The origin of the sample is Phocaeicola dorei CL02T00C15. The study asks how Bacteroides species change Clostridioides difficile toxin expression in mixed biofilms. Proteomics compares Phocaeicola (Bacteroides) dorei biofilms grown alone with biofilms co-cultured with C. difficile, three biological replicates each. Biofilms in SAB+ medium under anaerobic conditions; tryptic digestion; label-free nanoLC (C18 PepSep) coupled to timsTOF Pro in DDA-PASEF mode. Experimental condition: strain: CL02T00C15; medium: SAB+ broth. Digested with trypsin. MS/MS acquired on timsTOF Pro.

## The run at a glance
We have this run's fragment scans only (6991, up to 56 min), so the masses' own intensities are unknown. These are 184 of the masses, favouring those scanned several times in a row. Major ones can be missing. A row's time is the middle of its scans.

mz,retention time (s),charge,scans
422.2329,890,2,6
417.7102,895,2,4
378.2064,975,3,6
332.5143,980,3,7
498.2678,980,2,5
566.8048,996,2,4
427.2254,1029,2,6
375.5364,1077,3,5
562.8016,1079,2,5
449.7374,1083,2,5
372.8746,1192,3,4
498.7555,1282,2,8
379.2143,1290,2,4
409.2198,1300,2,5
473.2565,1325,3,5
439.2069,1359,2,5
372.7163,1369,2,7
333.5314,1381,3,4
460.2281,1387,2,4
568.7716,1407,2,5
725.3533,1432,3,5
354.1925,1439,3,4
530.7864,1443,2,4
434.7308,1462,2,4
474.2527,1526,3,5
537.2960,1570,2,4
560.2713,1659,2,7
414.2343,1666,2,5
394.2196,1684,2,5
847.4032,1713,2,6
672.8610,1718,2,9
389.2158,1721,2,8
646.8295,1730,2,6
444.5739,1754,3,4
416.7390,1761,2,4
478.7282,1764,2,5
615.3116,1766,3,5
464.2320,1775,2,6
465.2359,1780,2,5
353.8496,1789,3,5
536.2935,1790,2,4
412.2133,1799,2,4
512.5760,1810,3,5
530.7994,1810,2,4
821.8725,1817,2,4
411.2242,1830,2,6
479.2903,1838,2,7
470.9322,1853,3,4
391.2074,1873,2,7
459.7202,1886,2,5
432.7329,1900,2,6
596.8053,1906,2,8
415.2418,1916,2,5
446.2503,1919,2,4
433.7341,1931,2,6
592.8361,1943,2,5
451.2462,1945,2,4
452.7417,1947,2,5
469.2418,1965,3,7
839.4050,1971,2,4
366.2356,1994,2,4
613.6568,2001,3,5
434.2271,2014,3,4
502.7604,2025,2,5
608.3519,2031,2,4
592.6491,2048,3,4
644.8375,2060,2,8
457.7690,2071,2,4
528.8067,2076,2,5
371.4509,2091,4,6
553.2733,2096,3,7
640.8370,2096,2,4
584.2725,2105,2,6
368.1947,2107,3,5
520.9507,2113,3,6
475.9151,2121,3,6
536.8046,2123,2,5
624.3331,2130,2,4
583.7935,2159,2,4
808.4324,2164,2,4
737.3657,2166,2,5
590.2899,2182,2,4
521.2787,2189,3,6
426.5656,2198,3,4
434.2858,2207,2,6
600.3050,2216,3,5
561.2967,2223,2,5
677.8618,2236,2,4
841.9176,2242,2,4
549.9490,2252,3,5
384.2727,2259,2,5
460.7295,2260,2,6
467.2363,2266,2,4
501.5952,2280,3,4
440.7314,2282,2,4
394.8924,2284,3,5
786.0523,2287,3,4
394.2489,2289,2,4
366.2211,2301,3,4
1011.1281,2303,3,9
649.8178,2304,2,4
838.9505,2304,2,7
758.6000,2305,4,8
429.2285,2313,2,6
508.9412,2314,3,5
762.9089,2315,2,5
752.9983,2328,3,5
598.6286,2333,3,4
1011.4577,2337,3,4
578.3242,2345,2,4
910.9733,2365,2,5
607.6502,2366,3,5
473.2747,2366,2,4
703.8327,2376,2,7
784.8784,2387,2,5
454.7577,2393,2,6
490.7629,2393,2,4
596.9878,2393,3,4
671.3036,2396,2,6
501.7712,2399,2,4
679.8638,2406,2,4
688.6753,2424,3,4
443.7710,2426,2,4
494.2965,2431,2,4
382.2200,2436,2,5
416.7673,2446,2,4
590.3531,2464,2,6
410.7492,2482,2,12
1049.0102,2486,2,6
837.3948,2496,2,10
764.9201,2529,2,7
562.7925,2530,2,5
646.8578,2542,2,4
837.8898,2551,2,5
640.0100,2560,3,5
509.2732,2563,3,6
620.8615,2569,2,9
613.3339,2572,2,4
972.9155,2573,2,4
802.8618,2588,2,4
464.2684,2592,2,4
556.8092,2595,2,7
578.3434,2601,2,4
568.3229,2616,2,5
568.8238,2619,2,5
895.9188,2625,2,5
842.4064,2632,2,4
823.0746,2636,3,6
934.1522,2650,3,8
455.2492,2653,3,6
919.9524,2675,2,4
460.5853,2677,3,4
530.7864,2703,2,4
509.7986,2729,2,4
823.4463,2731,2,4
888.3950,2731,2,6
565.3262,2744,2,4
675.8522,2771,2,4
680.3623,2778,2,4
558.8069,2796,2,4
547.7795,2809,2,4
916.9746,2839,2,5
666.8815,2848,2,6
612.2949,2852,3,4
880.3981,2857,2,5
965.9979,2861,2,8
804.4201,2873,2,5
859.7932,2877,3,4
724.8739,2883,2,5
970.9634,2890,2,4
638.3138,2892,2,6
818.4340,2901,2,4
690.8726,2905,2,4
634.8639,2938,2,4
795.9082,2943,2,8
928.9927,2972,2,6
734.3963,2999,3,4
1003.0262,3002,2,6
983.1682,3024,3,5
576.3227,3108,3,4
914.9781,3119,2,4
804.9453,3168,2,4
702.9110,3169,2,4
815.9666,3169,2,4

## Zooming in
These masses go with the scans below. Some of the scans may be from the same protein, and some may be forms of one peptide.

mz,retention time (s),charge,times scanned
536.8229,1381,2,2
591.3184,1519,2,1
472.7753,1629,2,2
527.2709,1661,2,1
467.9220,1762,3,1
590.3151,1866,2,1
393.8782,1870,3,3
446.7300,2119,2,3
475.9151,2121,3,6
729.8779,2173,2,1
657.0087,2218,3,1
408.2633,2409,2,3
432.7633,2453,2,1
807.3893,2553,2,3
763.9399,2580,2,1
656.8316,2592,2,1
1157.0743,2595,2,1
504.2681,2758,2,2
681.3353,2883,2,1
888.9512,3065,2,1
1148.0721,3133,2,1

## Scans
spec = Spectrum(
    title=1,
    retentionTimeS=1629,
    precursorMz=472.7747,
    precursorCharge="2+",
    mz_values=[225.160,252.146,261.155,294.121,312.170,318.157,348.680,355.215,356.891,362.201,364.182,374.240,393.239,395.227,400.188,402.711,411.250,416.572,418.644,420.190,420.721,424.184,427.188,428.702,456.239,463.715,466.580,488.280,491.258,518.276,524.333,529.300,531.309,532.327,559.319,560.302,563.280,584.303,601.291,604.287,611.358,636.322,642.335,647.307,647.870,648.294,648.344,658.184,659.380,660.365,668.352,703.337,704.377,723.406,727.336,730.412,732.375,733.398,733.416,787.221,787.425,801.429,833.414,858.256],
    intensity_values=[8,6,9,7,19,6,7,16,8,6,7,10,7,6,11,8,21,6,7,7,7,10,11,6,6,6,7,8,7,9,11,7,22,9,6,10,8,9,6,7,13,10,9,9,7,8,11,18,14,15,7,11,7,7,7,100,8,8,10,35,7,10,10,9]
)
Assignments:
* 730.412 = y7+
* 531.309 = y5+
* 659.380 = y6+
* 642.335 = y6-NH3+
Proposed peptides:
* TIAQAEALK (confidence 0.90)
Source protein: Adenylate kinase (adk, A0A076IYM2)

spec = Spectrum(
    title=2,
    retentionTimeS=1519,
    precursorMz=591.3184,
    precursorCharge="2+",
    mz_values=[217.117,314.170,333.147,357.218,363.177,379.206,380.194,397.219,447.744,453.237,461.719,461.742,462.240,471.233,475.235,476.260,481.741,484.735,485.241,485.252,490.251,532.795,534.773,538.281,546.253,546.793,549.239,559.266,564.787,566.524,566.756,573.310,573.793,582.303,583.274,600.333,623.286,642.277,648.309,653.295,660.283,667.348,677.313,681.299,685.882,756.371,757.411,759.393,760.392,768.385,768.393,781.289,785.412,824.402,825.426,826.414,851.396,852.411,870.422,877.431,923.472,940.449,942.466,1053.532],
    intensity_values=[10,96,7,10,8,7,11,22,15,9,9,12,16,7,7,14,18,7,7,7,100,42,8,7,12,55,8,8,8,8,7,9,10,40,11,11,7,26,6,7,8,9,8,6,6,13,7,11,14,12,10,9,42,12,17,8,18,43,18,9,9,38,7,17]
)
Assignments:
* 490.251 = b10++
* 546.793 = b11++
* 785.412 = b8+
* 582.303 = y6+
* 940.449 = y10+
* 397.219 = y4+
* 481.741 = b10-NH3++
* 825.426 = y9+
* 1053.532 = y11+
* 768.385 = b8-NH3+
* 461.742 = b9++
* 600.333 = b6+
* 357.218 = b3+
* 768.393 = y8+
* 461.719 = y10-H2O++
* 538.281 = b11-NH3++
* 379.206 = y4-H2O+
Proposed peptides:
* KIDGSVNAHGIA (confidence 0.99)
Source protein: Malonyl CoA-acyl carrier protein transacylase (fabD, A0A5C6KSH2)

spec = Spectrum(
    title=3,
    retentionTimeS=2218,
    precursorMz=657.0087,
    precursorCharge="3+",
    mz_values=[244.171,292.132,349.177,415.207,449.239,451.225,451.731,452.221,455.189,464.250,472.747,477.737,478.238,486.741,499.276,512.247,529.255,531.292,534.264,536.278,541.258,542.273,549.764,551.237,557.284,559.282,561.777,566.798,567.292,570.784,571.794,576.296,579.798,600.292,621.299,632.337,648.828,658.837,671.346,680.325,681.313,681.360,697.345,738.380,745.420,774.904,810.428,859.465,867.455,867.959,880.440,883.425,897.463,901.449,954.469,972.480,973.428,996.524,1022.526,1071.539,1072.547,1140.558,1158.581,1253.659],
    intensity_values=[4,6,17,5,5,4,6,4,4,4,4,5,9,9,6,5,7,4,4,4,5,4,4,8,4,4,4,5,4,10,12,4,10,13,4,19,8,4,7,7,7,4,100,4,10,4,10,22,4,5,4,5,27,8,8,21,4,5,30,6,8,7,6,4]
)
Assignments: -
Proposed peptides: unidentified
Several fragments fit a peptide of similar m/z: YAVSHLETAVSLPANHMK (3+, m/z 656.67): y4+ 529.255, y5+ 600.292, b6+ 671.346, y6+ 697.345, y7+ 810.428, y8+ 897.463, b9+ 972.480, y9+ 996.524, b11+ 1158.581

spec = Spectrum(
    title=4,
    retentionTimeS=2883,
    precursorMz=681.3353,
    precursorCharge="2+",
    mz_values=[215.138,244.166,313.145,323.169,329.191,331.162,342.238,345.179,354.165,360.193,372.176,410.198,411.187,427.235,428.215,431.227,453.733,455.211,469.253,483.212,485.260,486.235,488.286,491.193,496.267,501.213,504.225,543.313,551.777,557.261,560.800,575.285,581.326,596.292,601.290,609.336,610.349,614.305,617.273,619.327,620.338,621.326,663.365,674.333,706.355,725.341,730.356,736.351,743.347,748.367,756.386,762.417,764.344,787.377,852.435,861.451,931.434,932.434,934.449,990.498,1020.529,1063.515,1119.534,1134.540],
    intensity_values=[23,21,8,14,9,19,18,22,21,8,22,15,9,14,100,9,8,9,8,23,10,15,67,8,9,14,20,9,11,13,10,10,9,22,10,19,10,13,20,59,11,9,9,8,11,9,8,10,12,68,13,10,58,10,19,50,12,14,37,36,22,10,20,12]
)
Assignments:
* 428.215 = b4+
* 619.327 = y5+
* 934.449 = y8+
* 410.198 = b4-H2O+
* 557.261 = b5+
* 1134.540 = y10+
* 743.347 = b7+
* 706.355 = y6+
* 1063.515 = y9+
* 725.341 = b7-H2O+
* 411.187 = b4-NH3+
Proposed peptides:
* NLAEEVSNMINK (confidence 0.45)
* NIAEEVSNMINK (confidence 0.45)
Leucine and isoleucine cannot be told apart here.
Source protein: Threonine--tRNA ligase (thrS, A0A5C6K834)

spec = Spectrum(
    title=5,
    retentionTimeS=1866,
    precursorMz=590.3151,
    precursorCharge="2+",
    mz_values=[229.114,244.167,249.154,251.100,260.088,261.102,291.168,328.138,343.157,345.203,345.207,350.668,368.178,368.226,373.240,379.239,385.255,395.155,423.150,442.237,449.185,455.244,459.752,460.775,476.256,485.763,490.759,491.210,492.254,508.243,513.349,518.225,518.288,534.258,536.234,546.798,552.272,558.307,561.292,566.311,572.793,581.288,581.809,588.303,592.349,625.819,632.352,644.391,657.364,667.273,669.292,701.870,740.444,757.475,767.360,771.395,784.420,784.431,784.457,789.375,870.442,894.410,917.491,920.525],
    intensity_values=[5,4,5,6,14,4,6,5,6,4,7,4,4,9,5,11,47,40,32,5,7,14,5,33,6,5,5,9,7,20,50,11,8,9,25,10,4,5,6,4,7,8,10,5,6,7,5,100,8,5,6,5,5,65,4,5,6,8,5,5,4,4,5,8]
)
Assignments:
* 644.391 = y5+
* 757.475 = y6+
* 513.349 = y4+
* 385.255 = y3+
* 395.155 = a4+
* 460.775 = y7++
* 423.150 = b4+
* 536.234 = b5+
* 508.243 = a5+
* 260.088 = b3+
* 518.225 = b5-H2O+
* 379.239 = y6++
* 546.798 = y9++
* 581.809 = p-NH3++
* 368.226 = y3-NH3+
* 518.288 = y8++
* 920.525 = y7+
* 667.273 = b6+
* 740.444 = y6-NH3+
Proposed peptides:
* SGDYIMKPIR (confidence 0.99)
Source protein: ROK family protein (FSA04_03195, A0A5C6LDK4)

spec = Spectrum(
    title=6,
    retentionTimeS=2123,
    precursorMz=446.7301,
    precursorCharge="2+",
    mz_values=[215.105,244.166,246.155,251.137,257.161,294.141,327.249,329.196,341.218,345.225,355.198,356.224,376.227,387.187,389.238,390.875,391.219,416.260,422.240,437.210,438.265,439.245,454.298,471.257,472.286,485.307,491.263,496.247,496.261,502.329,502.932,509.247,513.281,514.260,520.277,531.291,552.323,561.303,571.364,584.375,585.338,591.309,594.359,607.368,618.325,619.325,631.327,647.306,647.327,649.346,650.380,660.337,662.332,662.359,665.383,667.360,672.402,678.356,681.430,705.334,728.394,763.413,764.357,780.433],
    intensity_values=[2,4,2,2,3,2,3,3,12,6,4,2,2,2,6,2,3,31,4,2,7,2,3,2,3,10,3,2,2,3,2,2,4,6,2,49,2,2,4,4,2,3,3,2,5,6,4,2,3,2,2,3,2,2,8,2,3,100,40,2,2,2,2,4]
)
Assignments:
* 678.356 = y6+
* 531.291 = y5+
* 416.260 = y4+
* 345.225 = y3+
* 514.260 = y5-NH3+
* 513.281 = y5-H2O+
* 660.337 = y6-H2O+
* 257.161 = y2-NH3+
* 215.105 = b2+
Proposed peptides:
* DVFDAAVR (confidence 0.99)
Source protein: ROK family protein (FSA04_03195, A0A5C6LDK4)

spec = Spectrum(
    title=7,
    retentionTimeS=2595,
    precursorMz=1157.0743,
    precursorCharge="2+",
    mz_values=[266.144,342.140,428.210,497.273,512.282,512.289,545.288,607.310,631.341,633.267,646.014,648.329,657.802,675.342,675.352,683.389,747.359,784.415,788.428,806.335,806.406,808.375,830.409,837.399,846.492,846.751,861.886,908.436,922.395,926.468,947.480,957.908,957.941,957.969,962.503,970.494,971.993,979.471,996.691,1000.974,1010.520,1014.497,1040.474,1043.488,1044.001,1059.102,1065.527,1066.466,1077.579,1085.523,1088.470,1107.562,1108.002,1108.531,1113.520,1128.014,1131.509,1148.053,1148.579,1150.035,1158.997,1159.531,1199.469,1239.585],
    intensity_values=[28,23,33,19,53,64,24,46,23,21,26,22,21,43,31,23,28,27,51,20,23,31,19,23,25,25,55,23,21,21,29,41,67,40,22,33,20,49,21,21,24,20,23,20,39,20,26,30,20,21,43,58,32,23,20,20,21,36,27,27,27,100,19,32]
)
Assignments:
* 512.282 = b5+
* 788.428 = b7+
* 979.471 = y18++
* 607.310 = y5+
* 675.342 = b6+
* 1148.053 = p-H2O++
* 1239.585 = y11+
* 837.399 = y7+
* 1085.523 = y9+
Proposed peptides:
* VQQGVYIGTQGPTFETPAEYK (confidence 0.90)
Source protein: Purine nucleoside phosphorylase (FSA04_22465, A0A5C6KUC7)

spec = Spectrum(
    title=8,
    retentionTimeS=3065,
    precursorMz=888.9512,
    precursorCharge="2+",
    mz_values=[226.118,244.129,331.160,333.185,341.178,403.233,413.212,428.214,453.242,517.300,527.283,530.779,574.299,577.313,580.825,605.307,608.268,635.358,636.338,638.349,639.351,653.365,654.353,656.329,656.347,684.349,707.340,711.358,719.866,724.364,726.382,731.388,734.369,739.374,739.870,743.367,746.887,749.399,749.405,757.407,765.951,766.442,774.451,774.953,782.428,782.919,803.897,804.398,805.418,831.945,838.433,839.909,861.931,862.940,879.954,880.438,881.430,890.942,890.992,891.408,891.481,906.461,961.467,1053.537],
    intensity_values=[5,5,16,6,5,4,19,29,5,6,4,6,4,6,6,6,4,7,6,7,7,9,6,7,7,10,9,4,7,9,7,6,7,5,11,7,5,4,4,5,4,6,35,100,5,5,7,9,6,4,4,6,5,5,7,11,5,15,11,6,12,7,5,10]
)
Assignments:
* 413.212 = b4+
* 739.870 = y13++
* 880.438 = p-NH3++
* 1053.537 = y9+
* 804.398 = y14++ isotope
* 724.364 = b7+
* 707.340 = b7-NH3+
* 906.461 = y8+
* 879.954 = p-H2O++
* 803.897 = y14++
* 577.313 = y5+
* 805.418 = y7+
* 333.185 = y3+
* 527.283 = y9++
* 608.268 = b6-NH3+
Proposed peptides:
* VAQNPDVFTDIMIASR (confidence 0.99)
Source protein: Saccharopine dehydrogenase family protein (FSA04_10160, A0A5C6K459)

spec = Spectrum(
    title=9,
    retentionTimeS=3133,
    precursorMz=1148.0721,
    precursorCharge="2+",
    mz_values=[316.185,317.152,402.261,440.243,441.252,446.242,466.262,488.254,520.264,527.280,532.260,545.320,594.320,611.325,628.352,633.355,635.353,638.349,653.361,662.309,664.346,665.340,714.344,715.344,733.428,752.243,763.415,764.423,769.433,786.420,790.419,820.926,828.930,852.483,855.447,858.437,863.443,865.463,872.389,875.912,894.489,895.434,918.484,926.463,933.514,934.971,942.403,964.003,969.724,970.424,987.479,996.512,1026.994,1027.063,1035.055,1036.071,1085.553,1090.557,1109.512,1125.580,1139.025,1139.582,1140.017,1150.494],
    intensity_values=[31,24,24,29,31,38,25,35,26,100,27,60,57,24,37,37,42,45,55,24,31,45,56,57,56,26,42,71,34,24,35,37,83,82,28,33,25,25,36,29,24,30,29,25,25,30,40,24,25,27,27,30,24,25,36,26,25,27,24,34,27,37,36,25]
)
Assignments: -
Proposed peptides: not identified

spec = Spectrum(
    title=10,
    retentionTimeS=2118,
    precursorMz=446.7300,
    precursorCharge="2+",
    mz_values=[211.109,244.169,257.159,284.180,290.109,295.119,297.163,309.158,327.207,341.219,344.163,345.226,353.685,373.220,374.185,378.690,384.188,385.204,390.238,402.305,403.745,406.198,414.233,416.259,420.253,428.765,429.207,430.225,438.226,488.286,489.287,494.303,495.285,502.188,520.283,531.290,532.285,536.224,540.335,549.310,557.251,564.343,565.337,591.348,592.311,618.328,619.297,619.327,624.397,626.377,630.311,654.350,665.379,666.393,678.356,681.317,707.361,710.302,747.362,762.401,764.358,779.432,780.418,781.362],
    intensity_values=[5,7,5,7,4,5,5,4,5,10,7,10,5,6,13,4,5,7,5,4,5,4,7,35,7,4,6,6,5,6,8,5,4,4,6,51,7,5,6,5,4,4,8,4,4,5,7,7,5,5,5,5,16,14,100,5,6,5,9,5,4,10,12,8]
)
The same precursor as scan 6 and at about the same time. Recurring here: scan 6's y3+, y4+, y5+ and y6+.
Assignments:
* 678.356 = y6+
* 531.290 = y5+
* 416.259 = y4+
* 345.226 = y3+
* 344.163 = b3-H2O+
* 257.159 = y2-NH3+
Proposed peptides:
* DVFDAAVR (confidence 0.99)
Source protein: ROK family protein (FSA04_03195, A0A5C6LDK4)

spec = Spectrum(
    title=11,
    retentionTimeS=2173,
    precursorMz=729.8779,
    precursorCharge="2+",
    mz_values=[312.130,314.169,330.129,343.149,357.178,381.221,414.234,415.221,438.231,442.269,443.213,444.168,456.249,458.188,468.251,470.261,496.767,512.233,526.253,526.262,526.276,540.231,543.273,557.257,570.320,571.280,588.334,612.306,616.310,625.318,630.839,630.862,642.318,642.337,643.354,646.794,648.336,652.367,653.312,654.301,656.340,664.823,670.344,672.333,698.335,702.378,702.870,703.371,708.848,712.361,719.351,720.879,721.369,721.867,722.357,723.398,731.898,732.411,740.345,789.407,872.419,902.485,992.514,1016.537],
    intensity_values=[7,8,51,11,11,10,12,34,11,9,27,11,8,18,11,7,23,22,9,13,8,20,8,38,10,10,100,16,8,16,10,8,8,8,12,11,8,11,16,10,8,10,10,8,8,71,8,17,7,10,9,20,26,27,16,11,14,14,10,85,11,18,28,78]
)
Assignments:
* 588.334 = y6+
* 789.407 = y8+
* 1016.537 = y10+
* 702.378 = y7+
* 330.129 = b3+
* 557.257 = b5+
* 415.221 = a4+
* 443.213 = b4+
* 540.231 = b5-NH3+
* 902.485 = y9+
* 458.188 = internal-DDIN
* 653.312 = b6-NH3+
* 740.345 = b7-NH3+
* 670.344 = b6+
* 570.320 = y6-H2O+
Proposed peptides:
* VDDINLSNPGSSIK (confidence 0.90)
Source protein: DUF5115 domain-containing protein (E1J06_00675, A0AAX2R146)

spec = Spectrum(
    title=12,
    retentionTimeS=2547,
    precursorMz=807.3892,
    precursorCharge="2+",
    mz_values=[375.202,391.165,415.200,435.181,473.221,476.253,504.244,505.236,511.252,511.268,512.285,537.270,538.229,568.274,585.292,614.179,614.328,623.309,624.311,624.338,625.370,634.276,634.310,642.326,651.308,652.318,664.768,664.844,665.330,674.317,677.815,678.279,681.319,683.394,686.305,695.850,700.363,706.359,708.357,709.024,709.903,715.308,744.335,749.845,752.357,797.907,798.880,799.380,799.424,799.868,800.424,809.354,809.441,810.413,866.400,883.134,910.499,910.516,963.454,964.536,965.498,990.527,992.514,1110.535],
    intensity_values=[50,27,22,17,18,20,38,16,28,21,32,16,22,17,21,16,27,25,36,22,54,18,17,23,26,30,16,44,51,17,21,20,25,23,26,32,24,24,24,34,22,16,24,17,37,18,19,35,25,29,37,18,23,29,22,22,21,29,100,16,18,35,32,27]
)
Assignments:
* 963.454 = y8+
* 665.330 = y5+
* 375.202 = b3+
* 504.244 = b4+
* 752.357 = y6+
* 799.380 = p-NH3++ isotope
* 1110.535 = y9+
* 651.308 = b5+
* 866.400 = y7+
* 476.253 = a4+
* 798.880 = p-NH3++
* 634.276 = b5-NH3+
* 473.221 = y8-H2O++
* 568.274 = y4+
Proposed peptides:
* FLNEFPNSPYTER (confidence 0.99)
Source protein: Tetratricopeptide repeat protein (QNN11_03055, A0AA95HVQ9)

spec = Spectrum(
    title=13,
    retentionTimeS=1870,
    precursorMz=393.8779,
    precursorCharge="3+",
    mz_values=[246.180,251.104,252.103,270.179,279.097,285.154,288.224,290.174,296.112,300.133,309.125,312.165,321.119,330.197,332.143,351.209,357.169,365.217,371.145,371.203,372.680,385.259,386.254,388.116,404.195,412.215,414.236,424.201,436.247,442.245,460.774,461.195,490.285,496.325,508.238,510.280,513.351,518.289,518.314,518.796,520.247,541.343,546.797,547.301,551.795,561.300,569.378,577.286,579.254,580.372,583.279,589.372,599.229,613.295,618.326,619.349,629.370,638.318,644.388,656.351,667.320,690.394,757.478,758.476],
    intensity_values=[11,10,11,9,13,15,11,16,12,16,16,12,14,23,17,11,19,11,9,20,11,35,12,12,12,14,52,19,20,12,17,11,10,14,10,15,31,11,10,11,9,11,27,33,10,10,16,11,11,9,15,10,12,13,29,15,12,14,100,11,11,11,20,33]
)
The same neutral mass as scan 5, at another charge and at about the same time. Shared peaks include scan 5's y3+, y4+, y5+, y6+, y7++, y8++ and y9++.
Assignments:
* 644.388 = y5+
* 385.259 = y3+
* 547.301 = y9++ isotope
* 513.351 = y4+
* 546.797 = y9++
* 757.478 = y6+
* 460.774 = y7++
* 496.325 = y4-NH3+
* 518.289 = y8++
Proposed peptides:
* SGDYIMKPIR (confidence 0.99)
Source protein: ROK family protein (FSA04_03195, A0A5C6LDK4)

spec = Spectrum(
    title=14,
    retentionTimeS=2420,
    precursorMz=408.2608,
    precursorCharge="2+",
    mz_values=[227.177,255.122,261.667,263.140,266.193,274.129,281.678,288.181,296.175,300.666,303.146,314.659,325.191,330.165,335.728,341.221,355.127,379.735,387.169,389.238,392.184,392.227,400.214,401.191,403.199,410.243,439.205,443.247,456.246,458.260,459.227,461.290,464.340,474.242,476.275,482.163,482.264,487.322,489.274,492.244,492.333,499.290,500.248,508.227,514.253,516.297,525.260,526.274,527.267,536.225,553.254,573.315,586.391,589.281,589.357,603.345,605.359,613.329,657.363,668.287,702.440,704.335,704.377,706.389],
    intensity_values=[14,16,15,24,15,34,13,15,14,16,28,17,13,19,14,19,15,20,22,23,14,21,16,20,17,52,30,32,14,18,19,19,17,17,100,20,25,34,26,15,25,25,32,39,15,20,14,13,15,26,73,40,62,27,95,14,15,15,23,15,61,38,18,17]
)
Assignments:
* 476.275 = y4+
* 589.357 = y5+
* 702.440 = y6+
* 389.238 = y3+
* 458.260 = y4-H2O+
* 227.177 = b2+
Proposed peptides:
* LLISELK (confidence 0.90)
Source protein: ROK family protein (FSA04_03195, A0A5C6LDK4)

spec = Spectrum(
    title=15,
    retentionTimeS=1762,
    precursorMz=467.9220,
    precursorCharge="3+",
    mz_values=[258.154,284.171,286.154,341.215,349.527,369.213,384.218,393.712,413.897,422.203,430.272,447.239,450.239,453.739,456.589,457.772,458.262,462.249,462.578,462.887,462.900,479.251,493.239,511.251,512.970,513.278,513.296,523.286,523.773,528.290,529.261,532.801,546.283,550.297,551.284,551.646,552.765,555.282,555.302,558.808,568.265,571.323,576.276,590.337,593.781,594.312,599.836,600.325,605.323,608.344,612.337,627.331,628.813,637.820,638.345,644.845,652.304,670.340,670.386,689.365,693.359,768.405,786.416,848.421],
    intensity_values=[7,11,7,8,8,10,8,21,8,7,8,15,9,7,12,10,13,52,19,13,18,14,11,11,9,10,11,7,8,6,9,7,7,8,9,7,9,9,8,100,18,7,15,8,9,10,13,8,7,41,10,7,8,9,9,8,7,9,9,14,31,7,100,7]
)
Assignments:
* 786.416 = y6+
* 558.808 = y9++
* 462.249 = p-NH3+++
* 608.344 = y10++
* 393.712 = y6++
* 576.276 = y4+
* 447.239 = y3+
* 689.365 = y5+
* 599.836 = y10-NH3++
* 284.171 = y2+
* 551.284 = b9-NH3++
* 550.297 = y9-NH3++
* 286.154 = b2+
* 768.405 = y6-H2O+
Proposed peptides:
* WVTTKPLEYHK (confidence 0.99)
Source protein: Saccharopine dehydrogenase family protein (FSA04_10160, A0A5C6K459)

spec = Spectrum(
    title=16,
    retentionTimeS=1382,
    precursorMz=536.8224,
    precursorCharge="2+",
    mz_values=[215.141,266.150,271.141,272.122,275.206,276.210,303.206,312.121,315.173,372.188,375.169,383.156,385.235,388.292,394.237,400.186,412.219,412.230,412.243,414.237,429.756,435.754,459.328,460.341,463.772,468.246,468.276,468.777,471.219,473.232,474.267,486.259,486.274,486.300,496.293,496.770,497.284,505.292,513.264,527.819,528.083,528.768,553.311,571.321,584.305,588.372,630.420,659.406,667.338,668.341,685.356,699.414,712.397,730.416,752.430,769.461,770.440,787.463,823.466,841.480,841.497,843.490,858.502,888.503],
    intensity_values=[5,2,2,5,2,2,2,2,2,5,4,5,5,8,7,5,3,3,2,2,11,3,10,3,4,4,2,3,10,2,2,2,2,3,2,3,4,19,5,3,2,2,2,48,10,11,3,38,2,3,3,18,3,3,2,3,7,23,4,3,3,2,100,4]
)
Relative to scan 1, this peptide measures about 128.10 Da heavier. Shifted by that mass: scan 1's y5+ to 659.406 (y6+ here), y6+ to 787.463 (y7+ here), y7+ to 858.502 (y8+ here).
Assignments:
* 858.502 = y8+
* 659.406 = y6+
* 787.463 = y7+
* 588.372 = y5+
* 429.756 = y8++
* 459.328 = y4+
* 388.292 = y3+
* 770.440 = y7-NH3+
* 394.237 = y7++
* 272.122 = internal-AEA
* 215.141 = b2+
* 400.186 = internal-AQAE
* 385.235 = y7-H2O++
* 463.772 = b9++
* 468.246 = b5-NH3+
* 527.819 = p-H2O++
* 769.461 = y7-H2O+
* 685.356 = b7+
* 486.300 = y9++
* 841.480 = y8-NH3+
* 667.338 = b7-H2O+
* 414.237 = b4+
* 271.141 = internal-AQA
* 275.206 = y2+
Proposed peptides:
* TIAQAEALKK (confidence 0.99)
Source protein: Adenylate kinase (adk, A0A076IYM2)

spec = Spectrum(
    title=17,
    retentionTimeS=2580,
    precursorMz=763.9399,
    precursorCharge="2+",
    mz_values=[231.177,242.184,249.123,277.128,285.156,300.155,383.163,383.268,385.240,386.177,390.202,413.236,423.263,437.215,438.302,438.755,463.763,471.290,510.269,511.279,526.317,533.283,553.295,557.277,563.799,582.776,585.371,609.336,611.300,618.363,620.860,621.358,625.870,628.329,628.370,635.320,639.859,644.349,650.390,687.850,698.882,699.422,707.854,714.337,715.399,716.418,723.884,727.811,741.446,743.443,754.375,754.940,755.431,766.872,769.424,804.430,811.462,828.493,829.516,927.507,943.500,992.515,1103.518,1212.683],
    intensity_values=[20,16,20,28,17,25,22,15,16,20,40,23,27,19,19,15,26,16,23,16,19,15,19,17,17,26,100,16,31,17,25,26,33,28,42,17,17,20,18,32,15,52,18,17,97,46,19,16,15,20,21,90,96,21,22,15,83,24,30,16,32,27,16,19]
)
Assignments:
* 585.371 = y5+
* 755.431 = p-NH3++
* 754.940 = p-H2O++
* 811.462 = y7+
* 699.422 = y12++
* 716.418 = b6+
* 390.202 = b3+
* 625.870 = y11++
* 249.123 = a2+
* 563.799 = b10++
* 471.290 = y4-NH3+
* 511.279 = b9-H2O++
Proposed peptides:
* EFLVARPEPSLLR (confidence 0.98)
Source protein: ROK family protein (FSA04_03195, A0A5C6LDK4)

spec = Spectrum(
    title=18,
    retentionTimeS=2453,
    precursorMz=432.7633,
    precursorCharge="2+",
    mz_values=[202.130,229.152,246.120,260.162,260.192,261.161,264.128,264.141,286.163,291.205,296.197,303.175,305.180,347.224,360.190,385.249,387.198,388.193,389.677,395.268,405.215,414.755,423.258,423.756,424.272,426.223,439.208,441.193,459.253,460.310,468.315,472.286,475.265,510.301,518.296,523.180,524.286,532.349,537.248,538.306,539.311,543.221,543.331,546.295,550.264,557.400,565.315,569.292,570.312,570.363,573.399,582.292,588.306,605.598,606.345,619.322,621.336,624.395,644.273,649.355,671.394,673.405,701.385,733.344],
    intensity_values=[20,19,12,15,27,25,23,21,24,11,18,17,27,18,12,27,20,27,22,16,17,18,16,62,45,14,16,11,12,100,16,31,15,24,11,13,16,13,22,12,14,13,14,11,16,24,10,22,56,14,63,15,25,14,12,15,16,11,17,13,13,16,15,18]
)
Assignments:
* 460.310 = y4+
* 573.399 = y5+
* 423.756 = p-H2O++
* 388.193 = b3-NH3+
* 260.192 = y2+
* 588.306 = b5-NH3+
* 387.198 = b3-H2O+
* 347.224 = y3+
* 405.215 = b3+
* 701.385 = b6-NH3+
* 518.296 = b4+
Proposed peptides:
* QYLLSLK (confidence 0.85)
* something unlisted (confidence 0.15)
Source protein: Tetratricopeptide repeat protein (QNN11_03055, A0AA95HVQ9)

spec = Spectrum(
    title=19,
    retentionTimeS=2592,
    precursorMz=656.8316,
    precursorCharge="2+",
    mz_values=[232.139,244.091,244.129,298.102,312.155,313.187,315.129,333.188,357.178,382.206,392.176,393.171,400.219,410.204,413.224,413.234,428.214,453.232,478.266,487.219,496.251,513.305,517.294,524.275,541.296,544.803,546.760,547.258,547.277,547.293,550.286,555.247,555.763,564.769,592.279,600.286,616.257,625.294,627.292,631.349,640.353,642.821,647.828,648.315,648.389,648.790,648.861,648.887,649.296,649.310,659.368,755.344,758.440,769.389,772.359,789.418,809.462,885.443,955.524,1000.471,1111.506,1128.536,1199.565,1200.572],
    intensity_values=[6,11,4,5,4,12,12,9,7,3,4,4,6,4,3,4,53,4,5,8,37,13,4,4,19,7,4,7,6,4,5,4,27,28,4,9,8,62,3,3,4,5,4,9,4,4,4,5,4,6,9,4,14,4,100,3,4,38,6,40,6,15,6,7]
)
Assignments:
* 772.359 = y6+
* 625.294 = y5+
* 428.214 = b4+
* 1000.471 = y8+
* 885.443 = y7+
* 496.251 = y4+
* 564.769 = y9++
* 555.763 = y9-H2O++
* 541.296 = b5+
* 1128.536 = y9+
* 513.305 = a5+
* 315.129 = internal-AQD
* 313.187 = b3+
* 244.091 = internal-QD
* 648.315 = p-NH3++
* 333.188 = y3+
* 600.286 = y10++
* 357.178 = internal-QDI
* 1200.572 = y10+ isotope
* 1199.565 = y10+
* 232.139 = y2+
* 1111.506 = y9-NH3+
* 400.219 = a4+
* 410.204 = b4-H2O+
* 524.275 = b5-NH3+
* 647.828 = p-H2O++
Proposed peptides:
* LAQDIFEYTGR (confidence 0.99)
Source protein: ROK family protein (FSA04_03195, A0A5C6LDK4)

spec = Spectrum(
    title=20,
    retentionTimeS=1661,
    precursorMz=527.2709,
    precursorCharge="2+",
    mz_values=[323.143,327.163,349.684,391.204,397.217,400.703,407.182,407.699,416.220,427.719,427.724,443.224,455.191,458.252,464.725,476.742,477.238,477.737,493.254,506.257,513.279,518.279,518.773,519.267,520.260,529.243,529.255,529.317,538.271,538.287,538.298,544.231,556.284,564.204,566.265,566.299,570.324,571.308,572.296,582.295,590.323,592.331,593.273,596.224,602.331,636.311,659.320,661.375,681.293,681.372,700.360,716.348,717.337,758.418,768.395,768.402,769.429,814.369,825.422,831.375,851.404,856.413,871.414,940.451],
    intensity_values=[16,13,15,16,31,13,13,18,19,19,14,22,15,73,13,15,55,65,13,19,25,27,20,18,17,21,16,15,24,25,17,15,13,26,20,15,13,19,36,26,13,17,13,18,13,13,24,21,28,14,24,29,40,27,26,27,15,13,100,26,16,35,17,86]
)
Compared with scan 2, this peptide measures about 128.10 Da lighter. The peaks in common include scan 2's y4+, y6+, y8+, y9+ and y10+.
Assignments:
* 825.422 = y9+
* 940.451 = y10+
* 397.217 = y4+
* 768.402 = y8+
* 582.295 = y6+
* 851.404 = b9+
* 681.372 = y7+
Proposed peptides:
* IDGSVNAHGIA (confidence 0.99)
Source protein: Malonyl CoA-acyl carrier protein transacylase (fabD, A0A5C6KSH2)

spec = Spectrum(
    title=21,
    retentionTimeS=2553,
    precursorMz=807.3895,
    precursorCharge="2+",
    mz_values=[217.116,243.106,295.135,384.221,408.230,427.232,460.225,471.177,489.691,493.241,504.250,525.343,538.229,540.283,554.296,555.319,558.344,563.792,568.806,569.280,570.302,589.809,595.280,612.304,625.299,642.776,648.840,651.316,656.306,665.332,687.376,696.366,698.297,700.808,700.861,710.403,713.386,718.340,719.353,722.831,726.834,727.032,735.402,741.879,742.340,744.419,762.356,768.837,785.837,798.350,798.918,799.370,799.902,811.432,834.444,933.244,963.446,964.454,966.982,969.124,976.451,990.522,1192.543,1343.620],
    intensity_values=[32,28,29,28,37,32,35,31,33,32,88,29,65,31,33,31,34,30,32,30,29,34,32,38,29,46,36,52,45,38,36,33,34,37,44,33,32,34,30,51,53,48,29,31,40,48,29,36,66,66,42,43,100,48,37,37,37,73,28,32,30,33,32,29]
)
Same precursor as scan 12 and at about the same time. Recurring here: scan 12's b4+, b5+, y5+ and y8+.
Assignments:
* 504.250 = b4+
* 651.316 = b5+
* 665.332 = y5+
* 963.446 = y8+
* 1192.543 = b10-NH3+
Proposed peptides:
* FLNEFPNSPYTER (confidence 0.90)
Source protein: Tetratricopeptide repeat protein (QNN11_03055, A0AA95HVQ9)

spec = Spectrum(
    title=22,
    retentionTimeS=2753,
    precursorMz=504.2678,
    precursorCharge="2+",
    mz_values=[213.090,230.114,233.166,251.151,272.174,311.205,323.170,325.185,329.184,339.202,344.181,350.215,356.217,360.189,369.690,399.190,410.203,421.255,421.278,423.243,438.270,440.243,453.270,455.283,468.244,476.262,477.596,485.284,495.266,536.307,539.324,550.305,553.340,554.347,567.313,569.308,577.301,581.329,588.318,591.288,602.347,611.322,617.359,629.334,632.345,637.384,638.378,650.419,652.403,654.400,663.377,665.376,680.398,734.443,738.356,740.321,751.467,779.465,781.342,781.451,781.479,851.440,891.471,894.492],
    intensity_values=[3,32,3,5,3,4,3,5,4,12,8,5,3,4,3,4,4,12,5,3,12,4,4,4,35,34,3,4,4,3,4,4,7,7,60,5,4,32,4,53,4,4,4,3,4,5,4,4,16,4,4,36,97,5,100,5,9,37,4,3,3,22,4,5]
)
Assignments:
* 738.356 = y6+
* 591.288 = y5+
* 476.262 = y4+
* 851.440 = y7+
* 495.266 = p-H2O++
* 272.174 = y2+
Proposed peptides:
* GVIFDGFPR (confidence 0.99)
Source protein: Adenylate kinase (adk, A0A076IYM2)

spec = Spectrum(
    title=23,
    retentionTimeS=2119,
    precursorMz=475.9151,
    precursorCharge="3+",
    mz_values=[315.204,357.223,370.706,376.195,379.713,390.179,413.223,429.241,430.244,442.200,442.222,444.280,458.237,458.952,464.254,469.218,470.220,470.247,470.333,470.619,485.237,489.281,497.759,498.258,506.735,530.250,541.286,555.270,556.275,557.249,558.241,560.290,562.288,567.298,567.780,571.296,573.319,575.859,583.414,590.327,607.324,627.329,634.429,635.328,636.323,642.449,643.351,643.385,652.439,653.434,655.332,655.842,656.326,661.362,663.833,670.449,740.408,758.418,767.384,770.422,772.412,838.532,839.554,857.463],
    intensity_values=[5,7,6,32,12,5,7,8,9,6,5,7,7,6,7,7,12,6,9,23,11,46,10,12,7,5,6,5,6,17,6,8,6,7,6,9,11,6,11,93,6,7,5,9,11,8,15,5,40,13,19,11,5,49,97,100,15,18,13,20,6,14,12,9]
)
Assignments:
* 663.833 = y13++
* 770.422 = y7+
* 655.332 = y13-NH3++
* 498.258 = y9++ isotope
* 497.759 = y9++
* 857.463 = y8+
* 635.328 = y12++
* 571.296 = y10++
* 429.241 = y4+
* 560.290 = y5+
* 562.288 = y10-H2O++
* 470.247 = p-NH3+++
* 556.275 = b11++
* 656.326 = b7+
* 315.204 = y3+
Proposed peptides:
* VGGAFHSPLMNPAK (confidence 0.99)
Source protein: Malonyl CoA-acyl carrier protein transacylase (fabD, A0A5C6KSH2)

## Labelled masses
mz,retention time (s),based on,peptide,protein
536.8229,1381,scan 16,TIAQAEALKK,adk
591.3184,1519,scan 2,KIDGSVNAHGIA,fabD
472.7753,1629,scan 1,TIAQAEALK,adk
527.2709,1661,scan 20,IDGSVNAHGIA,fabD
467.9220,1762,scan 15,WVTTKPLEYHK,Saccharopine dehydrogenase family protein (A0A5C6K459)
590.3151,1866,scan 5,SGDYIMKPIR,ROK family protein (A0A5C6LDK4)
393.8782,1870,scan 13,SGDYIMKPIR,ROK family protein (A0A5C6LDK4)
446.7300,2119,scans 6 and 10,DVFDAAVR,ROK family protein (A0A5C6LDK4)
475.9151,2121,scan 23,VGGAFHSPLMNPAK,fabD
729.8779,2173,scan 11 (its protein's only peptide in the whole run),VDDINLSNPGSSIK,DUF5115 domain-containing protein (A0AAX2R146) (rests on one peptide)
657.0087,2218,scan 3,unlabelled,-
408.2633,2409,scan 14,LLISELK,ROK family protein (A0A5C6LDK4)
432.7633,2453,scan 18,QYLLSLK,Tetratricopeptide repeat protein (A0AA95HVQ9)
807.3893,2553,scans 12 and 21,FLNEFPNSPYTER,Tetratricopeptide repeat protein (A0AA95HVQ9)
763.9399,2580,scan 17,EFLVARPEPSLLR,ROK family protein (A0A5C6LDK4)
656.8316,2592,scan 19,LAQDIFEYTGR,ROK family protein (A0A5C6LDK4)
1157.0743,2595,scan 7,VQQGVYIGTQGPTFETPAEYK,Purine nucleoside phosphorylase (A0A5C6KUC7)
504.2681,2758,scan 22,GVIFDGFPR,adk
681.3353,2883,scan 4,NLAEEVSNMINK (I or L uncertain),thrS
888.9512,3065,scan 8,VAQNPDVFTDIMIASR,Saccharopine dehydrogenase family protein (A0A5C6K459)
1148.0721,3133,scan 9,unlabelled,-

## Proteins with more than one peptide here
- Scans 1, 16 and 22: 3 peptides of Adenylate kinase (adk, A0A076IYM2). These scans cover residues 81-99 of its 189 residues.
- Scans 2, 20 and 23: 3 peptides of Malonyl CoA-acyl carrier protein transacylase (fabD, A0A5C6KSH2). These scans cover residues 193-206 and 284-295 of its 295 residues.
- Scans 5, 6, 10, 13, 14, 17 and 19: 5 peptides of ROK family protein (FSA04_03195, A0A5C6LDK4). These scans cover residues 202-214, 225-232, 236-246, 273-282 and 299-305 of its 323 residues.
- Scans 8 and 15: 2 peptides of Saccharopine dehydrogenase family protein (FSA04_10160, A0A5C6K459). These scans cover residues 20-35 and 201-211 of its 397 residues.
- Scans 12, 18 and 21: 2 peptides of Tetratricopeptide repeat protein (QNN11_03055, A0AA95HVQ9). These scans cover residues 345-357 and 937-943 of its 967 residues.